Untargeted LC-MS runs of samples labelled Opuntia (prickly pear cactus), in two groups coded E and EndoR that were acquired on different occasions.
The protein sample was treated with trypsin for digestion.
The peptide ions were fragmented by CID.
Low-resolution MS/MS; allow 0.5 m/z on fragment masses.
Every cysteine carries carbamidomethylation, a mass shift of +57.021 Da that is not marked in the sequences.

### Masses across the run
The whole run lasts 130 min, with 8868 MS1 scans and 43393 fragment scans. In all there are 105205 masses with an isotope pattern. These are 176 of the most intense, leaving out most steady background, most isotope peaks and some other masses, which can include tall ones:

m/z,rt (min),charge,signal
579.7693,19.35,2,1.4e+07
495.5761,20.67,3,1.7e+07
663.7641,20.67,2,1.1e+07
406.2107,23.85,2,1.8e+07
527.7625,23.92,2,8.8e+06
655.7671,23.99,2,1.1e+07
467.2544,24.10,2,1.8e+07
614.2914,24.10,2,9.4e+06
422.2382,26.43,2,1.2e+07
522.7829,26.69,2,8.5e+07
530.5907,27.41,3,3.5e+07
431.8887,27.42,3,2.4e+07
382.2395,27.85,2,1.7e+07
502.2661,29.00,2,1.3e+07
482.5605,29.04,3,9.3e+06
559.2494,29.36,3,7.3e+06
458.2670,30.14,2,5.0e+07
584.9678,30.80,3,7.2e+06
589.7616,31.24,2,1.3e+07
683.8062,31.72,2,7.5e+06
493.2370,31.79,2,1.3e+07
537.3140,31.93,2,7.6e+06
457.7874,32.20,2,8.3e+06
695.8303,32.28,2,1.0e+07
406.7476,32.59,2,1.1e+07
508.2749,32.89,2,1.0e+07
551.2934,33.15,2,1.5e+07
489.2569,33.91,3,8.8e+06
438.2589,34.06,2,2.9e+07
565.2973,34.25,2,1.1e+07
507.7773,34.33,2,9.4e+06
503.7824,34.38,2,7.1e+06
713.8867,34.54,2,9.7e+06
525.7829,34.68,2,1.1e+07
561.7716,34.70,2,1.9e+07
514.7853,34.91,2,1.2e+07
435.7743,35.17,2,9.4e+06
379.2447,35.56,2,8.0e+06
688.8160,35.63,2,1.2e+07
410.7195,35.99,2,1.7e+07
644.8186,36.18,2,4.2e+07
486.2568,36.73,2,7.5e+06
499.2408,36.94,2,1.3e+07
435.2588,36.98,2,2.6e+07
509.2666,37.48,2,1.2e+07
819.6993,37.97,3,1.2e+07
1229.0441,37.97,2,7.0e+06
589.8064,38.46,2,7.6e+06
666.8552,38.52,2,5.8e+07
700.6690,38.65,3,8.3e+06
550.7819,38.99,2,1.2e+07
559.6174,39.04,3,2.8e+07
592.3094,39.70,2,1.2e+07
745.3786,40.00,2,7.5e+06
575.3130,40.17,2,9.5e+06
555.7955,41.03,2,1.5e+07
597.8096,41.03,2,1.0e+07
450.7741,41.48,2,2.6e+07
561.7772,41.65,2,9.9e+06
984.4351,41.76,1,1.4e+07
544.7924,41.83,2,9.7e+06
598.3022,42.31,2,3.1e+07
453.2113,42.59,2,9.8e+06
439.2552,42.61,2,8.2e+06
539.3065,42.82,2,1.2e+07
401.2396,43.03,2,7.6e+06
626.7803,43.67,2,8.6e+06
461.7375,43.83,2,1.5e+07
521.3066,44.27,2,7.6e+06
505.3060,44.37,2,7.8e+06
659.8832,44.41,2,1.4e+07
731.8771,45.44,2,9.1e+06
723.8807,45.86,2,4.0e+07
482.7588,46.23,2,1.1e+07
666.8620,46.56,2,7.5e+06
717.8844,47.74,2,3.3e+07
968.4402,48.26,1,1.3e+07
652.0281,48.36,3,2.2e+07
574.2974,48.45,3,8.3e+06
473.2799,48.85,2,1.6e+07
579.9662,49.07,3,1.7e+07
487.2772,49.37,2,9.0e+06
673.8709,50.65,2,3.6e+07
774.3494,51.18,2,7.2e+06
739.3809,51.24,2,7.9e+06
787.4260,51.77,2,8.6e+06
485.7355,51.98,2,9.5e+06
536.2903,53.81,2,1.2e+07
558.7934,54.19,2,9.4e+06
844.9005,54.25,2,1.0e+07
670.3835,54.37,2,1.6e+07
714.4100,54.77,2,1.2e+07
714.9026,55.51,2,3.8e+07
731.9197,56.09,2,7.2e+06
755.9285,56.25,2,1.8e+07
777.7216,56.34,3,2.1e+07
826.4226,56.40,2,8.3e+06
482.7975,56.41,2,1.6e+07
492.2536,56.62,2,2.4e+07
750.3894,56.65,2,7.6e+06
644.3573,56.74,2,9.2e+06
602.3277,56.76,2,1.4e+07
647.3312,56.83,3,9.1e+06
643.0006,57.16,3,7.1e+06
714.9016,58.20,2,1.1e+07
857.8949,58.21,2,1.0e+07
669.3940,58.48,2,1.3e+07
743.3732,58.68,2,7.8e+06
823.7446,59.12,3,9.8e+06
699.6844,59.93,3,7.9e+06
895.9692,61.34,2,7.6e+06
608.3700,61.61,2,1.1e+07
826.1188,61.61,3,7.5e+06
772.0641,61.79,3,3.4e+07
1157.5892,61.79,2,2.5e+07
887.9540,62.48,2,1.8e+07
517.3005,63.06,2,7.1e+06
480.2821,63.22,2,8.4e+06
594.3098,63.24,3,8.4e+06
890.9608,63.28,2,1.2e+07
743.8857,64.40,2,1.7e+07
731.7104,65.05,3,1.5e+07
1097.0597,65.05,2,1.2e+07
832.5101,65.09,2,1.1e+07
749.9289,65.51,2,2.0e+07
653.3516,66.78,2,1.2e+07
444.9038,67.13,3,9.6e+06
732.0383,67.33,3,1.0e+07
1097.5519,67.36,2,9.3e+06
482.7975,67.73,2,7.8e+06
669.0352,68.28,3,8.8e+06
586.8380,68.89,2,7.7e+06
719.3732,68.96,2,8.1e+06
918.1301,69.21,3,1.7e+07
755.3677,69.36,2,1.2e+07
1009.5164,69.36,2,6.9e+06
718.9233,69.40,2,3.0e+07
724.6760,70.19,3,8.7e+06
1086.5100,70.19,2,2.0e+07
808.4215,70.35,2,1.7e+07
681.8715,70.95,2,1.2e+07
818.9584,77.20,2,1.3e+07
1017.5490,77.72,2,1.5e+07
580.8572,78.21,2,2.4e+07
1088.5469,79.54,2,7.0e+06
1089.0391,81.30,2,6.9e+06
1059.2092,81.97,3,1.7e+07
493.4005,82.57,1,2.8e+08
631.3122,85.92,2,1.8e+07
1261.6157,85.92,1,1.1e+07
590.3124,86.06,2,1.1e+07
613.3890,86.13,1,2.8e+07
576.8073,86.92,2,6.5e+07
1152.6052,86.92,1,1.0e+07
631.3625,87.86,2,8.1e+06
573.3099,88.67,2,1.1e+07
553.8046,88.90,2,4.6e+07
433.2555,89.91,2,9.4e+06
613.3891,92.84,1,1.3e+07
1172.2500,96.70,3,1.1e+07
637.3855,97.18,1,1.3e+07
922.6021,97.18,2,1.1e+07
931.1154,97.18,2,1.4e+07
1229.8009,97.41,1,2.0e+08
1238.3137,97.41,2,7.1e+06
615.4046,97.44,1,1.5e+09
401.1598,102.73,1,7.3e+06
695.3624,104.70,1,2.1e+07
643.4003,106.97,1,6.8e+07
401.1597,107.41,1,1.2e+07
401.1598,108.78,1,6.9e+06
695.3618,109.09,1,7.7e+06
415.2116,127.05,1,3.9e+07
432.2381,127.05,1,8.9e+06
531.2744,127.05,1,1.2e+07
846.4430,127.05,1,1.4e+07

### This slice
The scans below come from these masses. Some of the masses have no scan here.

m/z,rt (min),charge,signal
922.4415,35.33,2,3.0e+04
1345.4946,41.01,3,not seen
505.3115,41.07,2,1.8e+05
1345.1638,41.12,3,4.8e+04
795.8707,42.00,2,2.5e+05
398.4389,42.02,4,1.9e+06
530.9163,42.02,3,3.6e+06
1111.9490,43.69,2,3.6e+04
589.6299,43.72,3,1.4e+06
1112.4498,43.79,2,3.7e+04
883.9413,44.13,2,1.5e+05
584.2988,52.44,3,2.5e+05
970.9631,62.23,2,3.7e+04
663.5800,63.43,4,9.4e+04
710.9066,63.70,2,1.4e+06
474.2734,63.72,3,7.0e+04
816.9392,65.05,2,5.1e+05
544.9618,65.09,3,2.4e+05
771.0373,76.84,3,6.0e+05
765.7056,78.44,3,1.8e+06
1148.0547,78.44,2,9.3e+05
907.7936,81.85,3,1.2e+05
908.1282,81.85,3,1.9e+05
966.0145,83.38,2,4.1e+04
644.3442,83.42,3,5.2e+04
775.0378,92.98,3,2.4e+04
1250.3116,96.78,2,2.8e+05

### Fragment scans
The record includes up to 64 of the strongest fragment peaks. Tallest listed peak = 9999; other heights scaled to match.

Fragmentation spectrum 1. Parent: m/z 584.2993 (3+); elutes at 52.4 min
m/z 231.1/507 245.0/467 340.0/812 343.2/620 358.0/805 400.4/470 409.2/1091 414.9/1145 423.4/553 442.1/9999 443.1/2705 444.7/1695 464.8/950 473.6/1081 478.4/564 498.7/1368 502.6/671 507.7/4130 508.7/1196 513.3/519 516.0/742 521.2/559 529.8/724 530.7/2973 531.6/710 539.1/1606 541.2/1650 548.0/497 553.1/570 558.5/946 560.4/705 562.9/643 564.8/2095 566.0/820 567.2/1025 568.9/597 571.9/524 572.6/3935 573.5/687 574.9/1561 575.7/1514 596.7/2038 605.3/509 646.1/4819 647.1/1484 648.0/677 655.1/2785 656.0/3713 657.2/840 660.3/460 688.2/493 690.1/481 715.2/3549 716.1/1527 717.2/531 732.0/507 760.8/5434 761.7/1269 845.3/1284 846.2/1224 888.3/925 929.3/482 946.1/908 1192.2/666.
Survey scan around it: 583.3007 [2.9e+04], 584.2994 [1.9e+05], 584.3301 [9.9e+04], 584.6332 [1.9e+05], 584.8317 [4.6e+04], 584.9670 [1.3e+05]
Fragment ions: y4+ 442.1, y5+ 541.2, y6+ 656.0, y8+ 888.3, y8++ 444.7, y14++ 760.8, y14+++ 507.7, b2+ 231.1, b12++ 655.1, b8-H2O+ 845.3, b9-H2O++ 473.6, b10-H2O++ 539.1, b11-H2O++ 596.7, b12-H2O++ 646.1, y4+ iso1 443.1, y6+ iso1 657.2
Suggested sequence: ETPEGHVITMDVPGLR
Estimated probability: 90%

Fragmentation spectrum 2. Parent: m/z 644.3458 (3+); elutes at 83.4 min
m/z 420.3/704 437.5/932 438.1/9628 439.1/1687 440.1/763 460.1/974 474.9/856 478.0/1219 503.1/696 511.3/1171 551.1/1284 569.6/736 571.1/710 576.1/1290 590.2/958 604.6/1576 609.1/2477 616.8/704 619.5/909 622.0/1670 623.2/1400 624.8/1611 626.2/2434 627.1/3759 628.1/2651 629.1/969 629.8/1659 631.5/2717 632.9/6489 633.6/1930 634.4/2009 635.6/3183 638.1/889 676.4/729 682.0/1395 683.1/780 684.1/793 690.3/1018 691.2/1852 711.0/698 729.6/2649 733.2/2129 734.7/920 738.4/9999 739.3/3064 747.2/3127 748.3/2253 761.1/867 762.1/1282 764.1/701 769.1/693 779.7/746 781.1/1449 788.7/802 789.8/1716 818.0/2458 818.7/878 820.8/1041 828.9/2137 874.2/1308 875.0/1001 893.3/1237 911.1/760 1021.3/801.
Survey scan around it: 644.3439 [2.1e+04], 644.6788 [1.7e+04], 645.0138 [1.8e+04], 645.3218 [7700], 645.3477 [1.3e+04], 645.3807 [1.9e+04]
Fragment ions: y13++ 764.1, y14++ 820.8, b9++ 511.3, b10++ 576.1, b13++ 747.2, b14++ 828.9, y3-H2O+ 420.3, b13-H2O++ 738.4, y3+ or b8++ 438.1
Suggested sequence: QYLSGVILFEETLYQK
Estimated probability: 98%

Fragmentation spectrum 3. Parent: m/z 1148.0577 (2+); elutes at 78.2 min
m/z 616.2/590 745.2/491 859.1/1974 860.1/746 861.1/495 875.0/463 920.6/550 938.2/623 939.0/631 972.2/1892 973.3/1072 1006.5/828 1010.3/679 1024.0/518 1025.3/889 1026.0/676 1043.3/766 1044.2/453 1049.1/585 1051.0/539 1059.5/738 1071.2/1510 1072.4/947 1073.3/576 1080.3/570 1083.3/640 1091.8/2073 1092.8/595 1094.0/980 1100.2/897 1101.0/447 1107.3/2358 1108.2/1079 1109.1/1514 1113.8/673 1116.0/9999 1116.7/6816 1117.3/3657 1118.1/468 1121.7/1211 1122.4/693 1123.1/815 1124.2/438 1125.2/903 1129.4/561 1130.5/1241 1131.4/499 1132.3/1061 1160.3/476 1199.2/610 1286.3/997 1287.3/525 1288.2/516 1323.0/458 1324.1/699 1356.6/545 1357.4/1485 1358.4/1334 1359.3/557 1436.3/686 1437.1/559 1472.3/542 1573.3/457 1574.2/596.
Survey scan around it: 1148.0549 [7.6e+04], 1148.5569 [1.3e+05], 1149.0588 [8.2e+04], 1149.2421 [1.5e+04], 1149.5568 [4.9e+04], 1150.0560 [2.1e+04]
Fragment ions: y5+ 616.2, y6+ 745.2, y7+ 859.1, y8+ 972.2, y9+ 1071.2, y10+ 1199.2, y11+ 1286.3, y12+ 1357.4, b8+ 938.2, b13+ 1436.3, y7+ iso1 860.1, y8+ iso1 973.3, y9+ iso1 1072.4, y11+ iso1 1287.3, y12+ iso1 1358.4, b13+ iso1 1437.1
Suggested sequence: LPM[Oxidation]FGCTDASQVLNELQEVK
Estimated probability: 99%

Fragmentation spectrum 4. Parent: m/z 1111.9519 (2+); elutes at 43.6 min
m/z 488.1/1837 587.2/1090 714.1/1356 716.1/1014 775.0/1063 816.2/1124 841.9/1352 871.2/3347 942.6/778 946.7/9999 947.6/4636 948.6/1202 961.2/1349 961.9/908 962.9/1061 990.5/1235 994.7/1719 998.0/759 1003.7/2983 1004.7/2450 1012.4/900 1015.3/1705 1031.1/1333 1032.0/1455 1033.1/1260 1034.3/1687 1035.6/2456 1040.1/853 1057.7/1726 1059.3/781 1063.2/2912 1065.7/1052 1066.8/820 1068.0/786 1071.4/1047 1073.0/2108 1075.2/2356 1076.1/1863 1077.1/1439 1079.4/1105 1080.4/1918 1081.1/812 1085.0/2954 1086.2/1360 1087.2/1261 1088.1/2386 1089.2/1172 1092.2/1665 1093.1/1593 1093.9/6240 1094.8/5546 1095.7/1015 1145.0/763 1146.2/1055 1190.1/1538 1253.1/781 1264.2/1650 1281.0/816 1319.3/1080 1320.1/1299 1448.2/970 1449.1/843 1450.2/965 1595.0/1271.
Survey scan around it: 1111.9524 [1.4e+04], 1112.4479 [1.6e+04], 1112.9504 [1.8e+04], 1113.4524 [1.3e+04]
Fragment ions: y4+ 488.1, y5+ 587.2, y6+ 716.1, y9+ 1075.2, y10+ 1190.1, y11+ 1319.3, y12+ 1448.2, y16++ 946.7, y17++ 1003.7, b7+ 775.0, y18-H2O++ 1059.3, y9+ iso1 1076.1, y12+ iso1 1449.1
Suggested sequence: SENPEAM[Oxidation]EEDDEDEVAEIR
Estimated probability: 99%

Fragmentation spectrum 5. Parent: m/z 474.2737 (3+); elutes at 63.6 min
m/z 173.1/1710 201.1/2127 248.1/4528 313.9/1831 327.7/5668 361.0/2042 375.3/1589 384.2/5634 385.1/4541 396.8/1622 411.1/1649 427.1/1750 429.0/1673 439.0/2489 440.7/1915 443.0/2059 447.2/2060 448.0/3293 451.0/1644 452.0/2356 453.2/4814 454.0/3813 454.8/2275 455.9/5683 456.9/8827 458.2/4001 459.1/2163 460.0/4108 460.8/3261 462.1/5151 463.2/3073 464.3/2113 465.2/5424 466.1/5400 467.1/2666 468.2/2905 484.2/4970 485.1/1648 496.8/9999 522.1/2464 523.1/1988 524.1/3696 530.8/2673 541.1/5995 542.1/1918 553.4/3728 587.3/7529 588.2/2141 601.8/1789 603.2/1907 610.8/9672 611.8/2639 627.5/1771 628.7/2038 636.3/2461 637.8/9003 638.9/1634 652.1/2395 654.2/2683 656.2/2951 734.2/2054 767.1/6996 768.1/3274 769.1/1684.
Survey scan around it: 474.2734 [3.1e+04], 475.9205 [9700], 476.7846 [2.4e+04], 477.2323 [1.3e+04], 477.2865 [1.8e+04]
Fragment ions: y2+ 248.1, y3+ 361.0, y4+ 524.1, y6++ 384.2, y7++ 440.7, y11++ 610.8, b2+ 201.1, b5+ 484.2, b6+ 541.1, b7++ 327.7, b10++ 530.8, b11++ 587.3, b12++ 637.8, b7-H2O+ 636.3, b12-H2O++ 628.7, parent-H2O+++ 468.2, b5+ iso1 485.1, b6+ iso1 542.1
Suggested sequence: TVALVGLDQYITK
Estimated probability: 99%

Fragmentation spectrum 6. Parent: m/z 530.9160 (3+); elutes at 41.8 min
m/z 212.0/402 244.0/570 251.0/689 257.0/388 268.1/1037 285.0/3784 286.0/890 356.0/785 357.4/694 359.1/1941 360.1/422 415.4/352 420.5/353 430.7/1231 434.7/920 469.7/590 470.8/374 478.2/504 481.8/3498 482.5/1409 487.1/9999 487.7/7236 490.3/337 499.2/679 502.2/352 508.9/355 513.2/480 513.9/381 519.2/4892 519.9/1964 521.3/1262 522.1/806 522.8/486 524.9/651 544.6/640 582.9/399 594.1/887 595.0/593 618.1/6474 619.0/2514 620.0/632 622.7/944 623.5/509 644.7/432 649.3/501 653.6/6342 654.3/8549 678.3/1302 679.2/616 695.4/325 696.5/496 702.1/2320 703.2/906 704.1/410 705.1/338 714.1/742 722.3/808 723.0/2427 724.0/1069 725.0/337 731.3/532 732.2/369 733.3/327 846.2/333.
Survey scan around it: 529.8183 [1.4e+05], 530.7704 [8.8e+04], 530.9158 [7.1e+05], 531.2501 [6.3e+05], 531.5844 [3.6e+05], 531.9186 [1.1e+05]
Fragment ions: y5+ 594.1, y7++ 430.7, y8++ 487.1, y9++ 544.6, y11++ 653.6, y12++ 722.3, y12+++ 481.8, b2+ 285.0, b3+ 356.0, b6+ 731.3, b7++ 434.7, b8++ 499.2, a2+ 257.0, b5+ or y10++ 618.1, y6+ or b12++ 723.0
Suggested sequence: FHAFDLHEGQFDK
Estimated probability: 99%

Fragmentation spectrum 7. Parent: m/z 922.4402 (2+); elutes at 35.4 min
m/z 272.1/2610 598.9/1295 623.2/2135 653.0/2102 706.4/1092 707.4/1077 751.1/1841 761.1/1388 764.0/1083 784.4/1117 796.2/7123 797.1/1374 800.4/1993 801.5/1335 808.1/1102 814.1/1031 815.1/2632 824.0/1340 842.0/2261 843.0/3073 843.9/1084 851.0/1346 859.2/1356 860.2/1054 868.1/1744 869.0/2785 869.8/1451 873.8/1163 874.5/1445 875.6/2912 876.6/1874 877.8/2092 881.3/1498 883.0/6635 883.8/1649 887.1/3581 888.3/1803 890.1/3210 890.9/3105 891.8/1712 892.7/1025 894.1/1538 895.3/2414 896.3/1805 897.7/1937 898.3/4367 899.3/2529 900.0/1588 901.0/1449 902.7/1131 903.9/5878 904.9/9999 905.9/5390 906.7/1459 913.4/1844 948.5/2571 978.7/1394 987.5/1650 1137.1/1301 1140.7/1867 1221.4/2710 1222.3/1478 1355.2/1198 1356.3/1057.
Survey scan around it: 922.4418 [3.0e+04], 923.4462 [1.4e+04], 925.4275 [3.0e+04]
Fragment ions: y5+ 623.2, y6+ 751.1, y17++ 887.1, b13+ 1221.4, parent-H2O++ 913.4, b13+ iso1 1222.3
Suggested sequence: ASSSGVTSSSELQSTM[Oxidation]LR
Estimated probability: 30%

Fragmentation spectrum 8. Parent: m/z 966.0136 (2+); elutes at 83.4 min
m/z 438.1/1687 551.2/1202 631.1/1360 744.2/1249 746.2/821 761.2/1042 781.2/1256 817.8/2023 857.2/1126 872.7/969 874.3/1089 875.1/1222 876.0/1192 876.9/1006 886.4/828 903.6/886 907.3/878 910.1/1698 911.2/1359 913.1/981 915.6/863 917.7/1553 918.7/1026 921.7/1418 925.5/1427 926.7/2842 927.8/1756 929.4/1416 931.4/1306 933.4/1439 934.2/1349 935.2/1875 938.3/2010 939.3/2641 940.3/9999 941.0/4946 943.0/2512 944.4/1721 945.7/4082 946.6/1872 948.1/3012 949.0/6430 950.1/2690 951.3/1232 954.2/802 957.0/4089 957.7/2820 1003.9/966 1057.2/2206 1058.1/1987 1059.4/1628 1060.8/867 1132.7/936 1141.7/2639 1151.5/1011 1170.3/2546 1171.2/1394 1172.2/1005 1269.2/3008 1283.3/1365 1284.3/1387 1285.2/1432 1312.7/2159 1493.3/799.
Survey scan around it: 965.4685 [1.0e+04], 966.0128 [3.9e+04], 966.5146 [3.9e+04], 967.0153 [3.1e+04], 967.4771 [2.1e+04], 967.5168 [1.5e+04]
Fragment ions: y3+ 438.1, y4+ 551.2, y6+ 781.2, y7+ 910.1, y8+ 1057.2, y9+ 1170.3, y10+ 1283.3, b7+ 761.2, b8+ 874.3, b6-NH3+ 631.1, b7-NH3+ 744.2, b8-NH3+ 857.2, parent-H2O++ 957.0, y9+ iso1 1171.2, y10+ iso1 1284.3
Suggested sequence: QYLSGVILFEETLYQK
Estimated probability: 75%

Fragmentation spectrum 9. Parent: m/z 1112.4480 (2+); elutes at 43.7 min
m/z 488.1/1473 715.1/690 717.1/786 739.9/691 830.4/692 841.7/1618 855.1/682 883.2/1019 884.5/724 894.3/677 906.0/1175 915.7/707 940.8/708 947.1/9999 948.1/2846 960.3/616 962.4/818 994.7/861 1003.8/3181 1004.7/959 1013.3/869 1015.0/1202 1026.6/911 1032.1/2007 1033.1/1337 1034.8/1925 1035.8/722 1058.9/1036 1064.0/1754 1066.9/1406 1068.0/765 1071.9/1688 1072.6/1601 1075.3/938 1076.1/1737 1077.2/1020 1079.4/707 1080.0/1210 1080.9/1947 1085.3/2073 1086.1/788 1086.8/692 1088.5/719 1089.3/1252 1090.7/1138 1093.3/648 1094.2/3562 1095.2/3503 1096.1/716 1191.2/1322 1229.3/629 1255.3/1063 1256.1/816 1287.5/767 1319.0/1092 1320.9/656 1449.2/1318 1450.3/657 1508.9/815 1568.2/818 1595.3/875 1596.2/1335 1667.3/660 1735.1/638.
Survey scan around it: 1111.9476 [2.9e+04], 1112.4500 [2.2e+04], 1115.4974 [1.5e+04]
Fragment ions: y4+ 488.1, y8+ 960.3, y9+ 1075.3, y16++ 947.1, y17++ 1003.8
Suggested sequence: SENPEAM[Oxidation]EEDDEDEVAEIR as its M+1 isotope
Estimated probability: 65%

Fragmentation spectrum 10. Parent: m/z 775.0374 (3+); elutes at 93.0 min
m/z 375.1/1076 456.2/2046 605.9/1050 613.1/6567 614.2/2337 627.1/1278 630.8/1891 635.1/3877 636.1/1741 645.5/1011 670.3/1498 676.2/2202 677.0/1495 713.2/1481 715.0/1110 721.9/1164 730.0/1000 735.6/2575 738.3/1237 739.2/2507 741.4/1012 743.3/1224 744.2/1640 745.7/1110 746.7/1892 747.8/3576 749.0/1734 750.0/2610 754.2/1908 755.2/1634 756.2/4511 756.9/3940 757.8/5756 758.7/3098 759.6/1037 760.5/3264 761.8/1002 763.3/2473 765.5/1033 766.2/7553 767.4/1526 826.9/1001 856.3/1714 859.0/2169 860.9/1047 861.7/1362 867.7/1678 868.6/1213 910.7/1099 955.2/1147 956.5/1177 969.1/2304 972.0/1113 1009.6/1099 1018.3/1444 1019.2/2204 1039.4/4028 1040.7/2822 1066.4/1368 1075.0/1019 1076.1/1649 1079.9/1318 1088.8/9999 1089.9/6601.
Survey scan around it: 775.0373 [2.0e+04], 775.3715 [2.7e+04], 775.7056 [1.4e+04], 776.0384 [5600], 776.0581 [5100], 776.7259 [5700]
Fragment ions: y3+ 375.1, y15++ 867.7, b18++ 1039.4, b19++ 1088.8
Suggested sequence: [Formyl]-LPM[Oxidation]FGCTDASQVLNELQEVK
Estimated probability: 35%

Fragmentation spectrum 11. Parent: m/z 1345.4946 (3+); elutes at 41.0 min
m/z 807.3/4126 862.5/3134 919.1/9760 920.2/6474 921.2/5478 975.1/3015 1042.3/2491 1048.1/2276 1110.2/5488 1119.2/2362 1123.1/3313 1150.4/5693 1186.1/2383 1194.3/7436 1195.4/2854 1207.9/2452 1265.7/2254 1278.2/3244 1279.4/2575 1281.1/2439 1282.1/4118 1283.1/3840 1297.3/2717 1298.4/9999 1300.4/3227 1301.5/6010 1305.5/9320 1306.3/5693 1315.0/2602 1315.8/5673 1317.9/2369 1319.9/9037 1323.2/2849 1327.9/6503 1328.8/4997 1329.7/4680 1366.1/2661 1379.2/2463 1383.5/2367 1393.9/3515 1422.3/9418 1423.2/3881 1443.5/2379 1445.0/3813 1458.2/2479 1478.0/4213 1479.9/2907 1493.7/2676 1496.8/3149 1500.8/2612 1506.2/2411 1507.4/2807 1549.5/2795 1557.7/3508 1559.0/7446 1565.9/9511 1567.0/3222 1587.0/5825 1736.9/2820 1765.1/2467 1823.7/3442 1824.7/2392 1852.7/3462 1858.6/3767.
Fragment ions: no assignments
Suggested sequence: unknown

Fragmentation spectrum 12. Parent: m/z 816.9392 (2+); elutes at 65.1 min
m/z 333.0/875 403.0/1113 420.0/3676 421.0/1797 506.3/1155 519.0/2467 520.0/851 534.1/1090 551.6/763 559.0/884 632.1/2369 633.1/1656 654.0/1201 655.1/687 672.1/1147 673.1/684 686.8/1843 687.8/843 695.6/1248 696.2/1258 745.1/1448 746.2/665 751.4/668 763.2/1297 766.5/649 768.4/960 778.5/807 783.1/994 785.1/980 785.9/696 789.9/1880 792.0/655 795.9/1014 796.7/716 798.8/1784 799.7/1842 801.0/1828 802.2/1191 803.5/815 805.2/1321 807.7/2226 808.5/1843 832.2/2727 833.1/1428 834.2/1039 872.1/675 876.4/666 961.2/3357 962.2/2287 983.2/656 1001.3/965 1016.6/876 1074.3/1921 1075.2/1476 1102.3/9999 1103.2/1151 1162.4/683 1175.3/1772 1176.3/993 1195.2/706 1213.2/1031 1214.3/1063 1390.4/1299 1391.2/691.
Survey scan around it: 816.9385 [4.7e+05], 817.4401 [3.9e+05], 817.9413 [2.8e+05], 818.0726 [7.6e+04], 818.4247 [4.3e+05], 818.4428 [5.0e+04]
Fragment ions: y3+ 333.0, y4+ 420.0, y5+ 519.0, y6+ 632.1, y7+ 745.1, y8+ 832.2, y9+ 961.2, y10+ 1074.3, y11+ 1175.3, y13+ 1390.4, y13++ 695.6, b5+ 559.0, b6+ 672.1, b7+ 801.0, b9+ 1001.3, b11+ 1213.2, b6-H2O+ 654.0, b7-H2O+ 783.1, b9-H2O+ 983.2, b11-H2O+ 1195.2, parent-H2O++ 807.7, y5+ iso1 520.0, y7+ iso1 746.2, y8+ iso1 833.1, y9+ iso1 962.2, y10+ iso1 1075.2, y11+ iso1 1176.3, y13+ iso1 1391.2
Suggested sequence: LESQTLESLLVSGEK
Estimated probability: 99%

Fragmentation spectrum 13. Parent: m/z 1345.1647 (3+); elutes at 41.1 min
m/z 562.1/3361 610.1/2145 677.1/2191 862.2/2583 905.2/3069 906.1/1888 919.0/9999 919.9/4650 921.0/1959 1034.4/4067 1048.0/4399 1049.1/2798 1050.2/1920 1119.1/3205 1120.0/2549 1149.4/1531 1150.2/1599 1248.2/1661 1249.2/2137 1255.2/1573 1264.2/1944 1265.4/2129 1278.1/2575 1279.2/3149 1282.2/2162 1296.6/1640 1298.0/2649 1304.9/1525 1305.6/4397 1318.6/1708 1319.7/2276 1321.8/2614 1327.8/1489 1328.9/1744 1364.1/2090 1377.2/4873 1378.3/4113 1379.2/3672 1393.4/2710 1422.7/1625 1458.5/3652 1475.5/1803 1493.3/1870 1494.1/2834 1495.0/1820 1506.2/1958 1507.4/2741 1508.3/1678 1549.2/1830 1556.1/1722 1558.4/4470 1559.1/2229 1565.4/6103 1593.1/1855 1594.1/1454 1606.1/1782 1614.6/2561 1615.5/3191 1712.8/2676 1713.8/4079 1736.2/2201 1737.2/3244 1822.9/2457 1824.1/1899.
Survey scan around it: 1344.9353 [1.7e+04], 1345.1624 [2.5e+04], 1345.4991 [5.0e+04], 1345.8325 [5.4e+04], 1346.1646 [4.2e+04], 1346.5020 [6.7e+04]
Fragment ions: y6+ 562.1, y7+ 677.1, y9+ 862.2, y11+ 1048.0, y12+ 1119.1, y13+ 1248.2, y24++ 1264.2, y25++ 1328.9, y29++ 1565.4, y32++ 1712.8, b5+ 610.1, b8+ 905.2, b12+ 1377.2, b24++ 1393.4, b25++ 1458.5, b26++ 1493.3, b27++ 1558.4, b29++ 1615.5, b33++ 1822.9, y24-H2O++ 1255.2, y25-H2O++ 1319.7, y10+ or y18++ 919.0, y20++ or b9+ 1034.4, y22++ or b10+ 1149.4, b11+ or b22++ 1278.1, b8+ iso1 906.1, y11+ iso1 1049.1, y12+ iso1 1120.0
Suggested sequence: IDHDEPVVEDEVEDDDDDDDEDDDEAEGGQDGDASGR
Estimated probability: 99%

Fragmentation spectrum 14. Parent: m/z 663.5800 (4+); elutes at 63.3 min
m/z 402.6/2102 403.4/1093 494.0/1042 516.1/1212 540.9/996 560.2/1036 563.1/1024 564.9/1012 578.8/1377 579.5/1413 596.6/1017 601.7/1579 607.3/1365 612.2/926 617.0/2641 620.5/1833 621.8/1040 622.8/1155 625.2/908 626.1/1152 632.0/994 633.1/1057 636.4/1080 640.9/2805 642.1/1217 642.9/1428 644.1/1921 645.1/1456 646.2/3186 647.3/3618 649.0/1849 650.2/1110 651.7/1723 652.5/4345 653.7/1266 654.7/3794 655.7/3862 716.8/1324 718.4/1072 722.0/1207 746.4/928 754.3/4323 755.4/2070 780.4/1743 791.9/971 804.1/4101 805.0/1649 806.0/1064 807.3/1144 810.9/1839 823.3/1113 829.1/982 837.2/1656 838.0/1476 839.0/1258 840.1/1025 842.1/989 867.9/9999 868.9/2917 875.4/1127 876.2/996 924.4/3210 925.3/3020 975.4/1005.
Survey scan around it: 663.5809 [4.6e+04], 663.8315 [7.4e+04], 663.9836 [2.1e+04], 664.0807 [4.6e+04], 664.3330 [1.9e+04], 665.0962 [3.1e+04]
Fragment ions: b14++ 754.3, b15++ 810.9, b17++ 867.9, b18++ 924.4
Suggested sequence: AIDLKPGHVDALYNLGGLYM[Oxidation]DM[Oxidation]GR
Estimated probability: 90%

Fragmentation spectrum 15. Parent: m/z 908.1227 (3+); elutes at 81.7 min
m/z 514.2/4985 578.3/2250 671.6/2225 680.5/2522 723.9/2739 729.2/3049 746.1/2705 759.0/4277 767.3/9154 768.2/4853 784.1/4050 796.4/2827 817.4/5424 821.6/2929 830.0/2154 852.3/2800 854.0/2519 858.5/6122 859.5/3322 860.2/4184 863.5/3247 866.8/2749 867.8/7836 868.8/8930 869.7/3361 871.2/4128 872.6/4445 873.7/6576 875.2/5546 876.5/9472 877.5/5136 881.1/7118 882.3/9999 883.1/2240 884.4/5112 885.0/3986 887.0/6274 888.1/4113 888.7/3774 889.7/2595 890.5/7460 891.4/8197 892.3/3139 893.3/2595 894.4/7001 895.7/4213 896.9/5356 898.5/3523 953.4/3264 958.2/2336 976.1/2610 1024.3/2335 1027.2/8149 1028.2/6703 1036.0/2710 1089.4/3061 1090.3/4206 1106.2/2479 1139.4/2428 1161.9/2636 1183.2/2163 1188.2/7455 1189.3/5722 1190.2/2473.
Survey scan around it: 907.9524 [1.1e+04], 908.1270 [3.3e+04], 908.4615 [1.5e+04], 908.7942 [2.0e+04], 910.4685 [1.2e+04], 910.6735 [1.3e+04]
Fragment ions: y7+ 729.2, y16++ 817.4, y20++ 1024.3, y21++ 1106.2, b15++ 784.1, b17++ 896.9, y11-NH3+ 1139.4
Suggested sequence: AVDLLYETALVSSGFQPDSPAELGN[Deamidated]K
Estimated probability: 45%
Alternatives: AVDLLYETALVSSGFQ[Deamidated]PDSPAELGNK (prob. 20%)
The peaks do not settle the modification site.

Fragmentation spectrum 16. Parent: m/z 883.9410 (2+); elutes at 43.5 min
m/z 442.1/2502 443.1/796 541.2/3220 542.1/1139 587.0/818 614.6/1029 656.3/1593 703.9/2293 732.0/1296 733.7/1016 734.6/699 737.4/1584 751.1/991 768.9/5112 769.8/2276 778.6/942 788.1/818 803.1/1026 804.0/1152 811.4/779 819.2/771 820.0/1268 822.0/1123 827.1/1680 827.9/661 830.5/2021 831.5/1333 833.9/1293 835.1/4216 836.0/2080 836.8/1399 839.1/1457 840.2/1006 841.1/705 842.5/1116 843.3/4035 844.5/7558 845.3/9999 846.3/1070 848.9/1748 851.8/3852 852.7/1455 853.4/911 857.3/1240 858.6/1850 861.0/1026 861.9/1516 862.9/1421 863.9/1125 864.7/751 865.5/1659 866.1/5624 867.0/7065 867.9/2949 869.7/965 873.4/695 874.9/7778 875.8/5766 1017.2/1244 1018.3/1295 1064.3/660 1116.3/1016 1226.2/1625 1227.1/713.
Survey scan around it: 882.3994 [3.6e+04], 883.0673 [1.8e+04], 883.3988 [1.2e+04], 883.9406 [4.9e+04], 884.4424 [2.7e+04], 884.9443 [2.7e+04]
Relative to scan 1, the neutral mass is about 15.99 Da heavier. Recurring here: that scan's y4+, y5+ and y6+. Shifted by that mass, divided by the ion's charge: that scan's y14++ to 768.9.
Fragment ions: y4+ 442.1, y5+ 541.2, y6+ 656.3, y7+ 803.1, y9+ 1017.2, y10+ 1116.3, y14++ 768.9, y15++ 819.2, b11+ 1226.2, b8-H2O+ 845.3, parent-H2O++ 874.9, y4+ iso1 443.1, y5+ iso1 542.1, b8-H2O+ iso1 846.3, b11+ iso1 1227.1
Suggested sequence: ETPEGHVITM[Oxidation]DVPGLR
Estimated probability: 99%

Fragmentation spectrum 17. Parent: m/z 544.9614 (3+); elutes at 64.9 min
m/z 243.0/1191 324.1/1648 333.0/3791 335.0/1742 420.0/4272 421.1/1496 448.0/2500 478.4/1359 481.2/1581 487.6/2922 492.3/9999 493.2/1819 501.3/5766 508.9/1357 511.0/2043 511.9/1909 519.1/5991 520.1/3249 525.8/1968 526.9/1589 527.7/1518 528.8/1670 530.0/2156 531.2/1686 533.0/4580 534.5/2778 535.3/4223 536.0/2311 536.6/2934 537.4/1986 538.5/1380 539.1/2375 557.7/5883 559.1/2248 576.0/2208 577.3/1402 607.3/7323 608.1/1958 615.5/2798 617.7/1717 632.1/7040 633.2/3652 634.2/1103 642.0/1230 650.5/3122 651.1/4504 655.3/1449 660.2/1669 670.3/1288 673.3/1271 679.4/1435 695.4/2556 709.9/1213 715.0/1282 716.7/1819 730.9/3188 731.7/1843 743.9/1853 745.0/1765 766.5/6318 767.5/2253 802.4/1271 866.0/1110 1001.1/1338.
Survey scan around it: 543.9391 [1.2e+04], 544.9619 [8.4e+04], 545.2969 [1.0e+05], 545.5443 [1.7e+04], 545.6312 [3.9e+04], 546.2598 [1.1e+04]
The same neutral mass as scan 12, at another charge and at about the same time. Shared peaks include scan 12's b5+, y3+, y4+, y5+ and y6+.
Fragment ions: y3+ 333.0, y4+ 420.0, y5+ 519.1, y6+ 632.1, y9++ 481.2, b2+ 243.0, b5+ 559.1, b9++ 501.3, b10++ 557.7, b11++ 607.3, b12++ 651.1, b13++ 679.4, b14++ 743.9, b9-H2O++ 492.3, parent-H2O+++ 539.1, y4+ iso1 421.1, y6+ iso1 633.2
Suggested sequence: LESQTLESLLVSGEK
Estimated probability: 99%

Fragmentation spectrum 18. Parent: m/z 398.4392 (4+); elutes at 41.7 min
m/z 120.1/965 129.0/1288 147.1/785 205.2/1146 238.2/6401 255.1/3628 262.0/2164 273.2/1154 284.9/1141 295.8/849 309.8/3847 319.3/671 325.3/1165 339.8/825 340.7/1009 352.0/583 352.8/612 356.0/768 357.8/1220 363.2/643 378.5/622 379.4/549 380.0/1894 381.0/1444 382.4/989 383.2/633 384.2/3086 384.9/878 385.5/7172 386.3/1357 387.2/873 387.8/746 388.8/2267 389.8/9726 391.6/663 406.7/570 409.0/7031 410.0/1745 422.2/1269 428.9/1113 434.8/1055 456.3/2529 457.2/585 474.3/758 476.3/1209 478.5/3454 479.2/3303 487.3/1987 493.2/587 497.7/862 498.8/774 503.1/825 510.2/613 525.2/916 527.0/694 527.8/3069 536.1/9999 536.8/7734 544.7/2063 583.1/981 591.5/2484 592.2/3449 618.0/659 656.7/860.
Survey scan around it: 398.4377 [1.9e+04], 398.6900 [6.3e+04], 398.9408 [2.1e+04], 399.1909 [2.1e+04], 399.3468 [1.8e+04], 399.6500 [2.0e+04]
The same neutral mass as scan 6, in a different charge state and at about the same time. The peaks in common include scan 6's b2+, b3+, b7++, y8++ and y9++.
Fragment ions: y1+ 147.1, y2+ 262.0, y3+ 409.0, y3++ 205.2, y8++ 487.3, y8+++ 325.3, y9++ 544.7, b2+ 284.9, b3+ 356.0, b4+ 503.1, b5++ 309.8, b7++ 434.8, b9++ 527.8, b10++ 592.2, y1-H2O+ 129.0, y3+ iso1 410.0
Suggested sequence: FHAFDLHEGQFDK
Estimated probability: 99%

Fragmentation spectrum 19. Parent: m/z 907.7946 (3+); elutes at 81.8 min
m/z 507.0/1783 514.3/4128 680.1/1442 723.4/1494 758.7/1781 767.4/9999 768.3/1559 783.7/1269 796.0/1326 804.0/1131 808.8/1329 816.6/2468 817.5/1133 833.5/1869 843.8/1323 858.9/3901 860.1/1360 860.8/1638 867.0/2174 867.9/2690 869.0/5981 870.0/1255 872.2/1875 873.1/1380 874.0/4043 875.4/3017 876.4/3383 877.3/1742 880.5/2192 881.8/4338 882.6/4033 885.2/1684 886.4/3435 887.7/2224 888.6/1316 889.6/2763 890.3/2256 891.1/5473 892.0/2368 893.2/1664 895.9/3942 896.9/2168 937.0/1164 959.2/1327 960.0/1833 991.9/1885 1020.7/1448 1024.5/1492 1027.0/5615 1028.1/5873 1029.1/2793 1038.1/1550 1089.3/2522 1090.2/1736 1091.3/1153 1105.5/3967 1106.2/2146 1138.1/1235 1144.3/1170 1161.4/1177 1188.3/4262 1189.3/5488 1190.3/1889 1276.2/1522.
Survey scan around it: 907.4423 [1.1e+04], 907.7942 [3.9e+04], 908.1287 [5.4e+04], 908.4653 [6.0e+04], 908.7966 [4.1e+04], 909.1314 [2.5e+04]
Fragment ions: y10+ 1027.0, y10++ 514.3, y13++ 680.1, y15++ 767.4, y16++ 816.6, y19++ 959.2, y21++ 1105.5, y24++ 1276.2, b7+ 804.0, b10+ 1089.3, b11+ 1188.3, b15++ 783.7, b10+ iso1 1090.2
Suggested sequence: AVDLLYETALVSSGFQPDSPAELGNK
Estimated probability: 90%

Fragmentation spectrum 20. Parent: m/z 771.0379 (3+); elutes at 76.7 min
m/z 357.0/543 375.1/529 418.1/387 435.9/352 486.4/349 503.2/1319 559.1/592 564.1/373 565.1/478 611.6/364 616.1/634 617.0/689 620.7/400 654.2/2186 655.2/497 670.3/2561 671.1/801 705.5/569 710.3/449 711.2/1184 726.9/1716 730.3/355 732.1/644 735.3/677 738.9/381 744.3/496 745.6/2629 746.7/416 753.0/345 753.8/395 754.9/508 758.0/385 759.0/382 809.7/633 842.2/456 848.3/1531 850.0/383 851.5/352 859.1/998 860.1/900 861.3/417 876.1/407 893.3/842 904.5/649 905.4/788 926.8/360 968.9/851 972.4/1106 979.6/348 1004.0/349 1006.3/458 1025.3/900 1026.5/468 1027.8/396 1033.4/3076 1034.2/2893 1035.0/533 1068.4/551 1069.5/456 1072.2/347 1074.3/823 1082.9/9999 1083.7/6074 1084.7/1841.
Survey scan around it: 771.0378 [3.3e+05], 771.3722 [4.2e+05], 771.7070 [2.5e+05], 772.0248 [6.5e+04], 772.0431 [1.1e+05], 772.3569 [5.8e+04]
Fragment ions: y3+ 375.1, y4+ 503.2, y5+ 616.1, y7+ 859.1, y8+ 972.4, b9+ 1025.3, b13++ 726.9, b15++ 848.3, b17++ 968.9, b18++ 1033.4, b19++ 1082.9, b12++ or y12-H2O++ 670.3
Suggested sequence: LP[Oxidation]M[Oxidation]FGCTDASQVLNELQEVK
Estimated probability: 35%

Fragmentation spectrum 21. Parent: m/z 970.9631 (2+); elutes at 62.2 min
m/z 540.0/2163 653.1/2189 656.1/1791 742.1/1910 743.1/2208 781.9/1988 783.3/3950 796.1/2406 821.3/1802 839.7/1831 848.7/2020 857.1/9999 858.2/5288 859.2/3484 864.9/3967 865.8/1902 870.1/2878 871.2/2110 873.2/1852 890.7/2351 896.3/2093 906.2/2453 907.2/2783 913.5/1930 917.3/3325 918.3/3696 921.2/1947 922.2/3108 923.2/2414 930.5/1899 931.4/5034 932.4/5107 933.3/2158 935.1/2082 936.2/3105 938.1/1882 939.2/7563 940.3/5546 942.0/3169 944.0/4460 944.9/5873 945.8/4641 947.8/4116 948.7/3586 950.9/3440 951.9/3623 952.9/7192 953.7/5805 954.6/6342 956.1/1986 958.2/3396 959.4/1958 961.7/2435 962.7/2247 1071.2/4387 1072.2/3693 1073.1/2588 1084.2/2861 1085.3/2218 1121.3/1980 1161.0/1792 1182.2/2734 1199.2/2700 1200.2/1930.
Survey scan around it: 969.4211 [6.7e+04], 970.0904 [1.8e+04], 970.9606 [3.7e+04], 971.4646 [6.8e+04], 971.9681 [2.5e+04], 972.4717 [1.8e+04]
Fragment ions: y13++ 743.1, y15++ 864.9
Suggested sequence: VLEDGDLQTLGM[Oxidation]LDYDK
Estimated probability: 99%

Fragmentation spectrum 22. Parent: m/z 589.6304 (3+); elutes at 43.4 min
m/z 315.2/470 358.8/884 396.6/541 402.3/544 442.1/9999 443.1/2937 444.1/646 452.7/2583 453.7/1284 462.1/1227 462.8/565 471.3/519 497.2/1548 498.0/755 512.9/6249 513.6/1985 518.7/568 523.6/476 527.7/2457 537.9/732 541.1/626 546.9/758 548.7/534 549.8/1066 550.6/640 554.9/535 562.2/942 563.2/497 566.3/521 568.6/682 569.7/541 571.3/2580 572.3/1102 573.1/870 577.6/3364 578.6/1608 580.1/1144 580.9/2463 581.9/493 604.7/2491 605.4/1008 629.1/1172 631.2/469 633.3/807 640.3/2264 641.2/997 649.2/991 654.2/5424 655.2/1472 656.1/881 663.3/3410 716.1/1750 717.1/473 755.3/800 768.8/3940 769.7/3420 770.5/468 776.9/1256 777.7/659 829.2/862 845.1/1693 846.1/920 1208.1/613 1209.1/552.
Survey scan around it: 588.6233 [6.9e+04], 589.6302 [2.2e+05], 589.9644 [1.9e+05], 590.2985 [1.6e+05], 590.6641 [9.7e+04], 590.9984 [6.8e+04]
Relative to scan 1, this peptide measures about 15.99 Da heavier. Shared peaks include scan 1's y4+. Shifted by that mass, divided by the ion's charge: scan 1's b12++ to 663.3, y8++ to 452.7, y14++ to 768.8, y14+++ to 512.9.
Fragment ions: y4+ 442.1, y7++ 402.3, y8++ 452.7, y14++ 768.8, y14+++ 512.9, b12++ 663.3, y10-H2O++ 549.8, b6-H2O+ 633.3, b12-H2O++ 654.2, y4+ iso1 443.1
Suggested sequence: ETPEGHVITM[Oxidation]DVPGLR
Estimated probability: 90%

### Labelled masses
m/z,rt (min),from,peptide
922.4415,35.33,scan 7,ASSSGVTSSSELQSTM[Oxidation]LR (only a guess)
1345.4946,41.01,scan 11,no label
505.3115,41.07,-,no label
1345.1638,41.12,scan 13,IDHDEPVVEDEVEDDDDDDDEDDDEAEGGQDGDASGR
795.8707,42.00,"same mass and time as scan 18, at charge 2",FHAFDLHEGQFDK
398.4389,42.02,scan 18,FHAFDLHEGQFDK
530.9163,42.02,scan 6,FHAFDLHEGQFDK
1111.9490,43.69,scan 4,SENPEAM[Oxidation]EEDDEDEVAEIR
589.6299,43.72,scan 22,ETPEGHVITM[Oxidation]DVPGLR
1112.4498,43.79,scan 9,SENPEAM[Oxidation]EEDDEDEVAEIR as its M+1 isotope (uncertain)
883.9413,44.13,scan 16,ETPEGHVITM[Oxidation]DVPGLR
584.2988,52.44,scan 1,ETPEGHVITMDVPGLR
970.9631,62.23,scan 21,VLEDGDLQTLGM[Oxidation]LDYDK
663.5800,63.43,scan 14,AIDLKPGHVDALYNLGGLYM[Oxidation]DM[Oxidation]GR
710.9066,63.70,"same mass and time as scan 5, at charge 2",TVALVGLDQYITK
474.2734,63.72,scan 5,TVALVGLDQYITK
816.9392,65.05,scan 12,LESQTLESLLVSGEK
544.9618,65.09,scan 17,LESQTLESLLVSGEK
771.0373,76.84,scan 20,LP[Oxidation]M[Oxidation]FGCTDASQVLNELQEVK (only a guess)
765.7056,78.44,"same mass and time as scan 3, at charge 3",LPM[Oxidation]FGCTDASQVLNELQEVK
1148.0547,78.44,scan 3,LPM[Oxidation]FGCTDASQVLNELQEVK
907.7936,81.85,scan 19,AVDLLYETALVSSGFQPDSPAELGNK
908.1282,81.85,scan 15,AVDLLYETALVSSGFQPDSPAELGN[Deamidated]K (only a guess)
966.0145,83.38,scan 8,QYLSGVILFEETLYQK (uncertain)
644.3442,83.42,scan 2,QYLSGVILFEETLYQK
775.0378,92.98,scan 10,[Formyl]-LPM[Oxidation]FGCTDASQVLNELQEVK (only a guess)
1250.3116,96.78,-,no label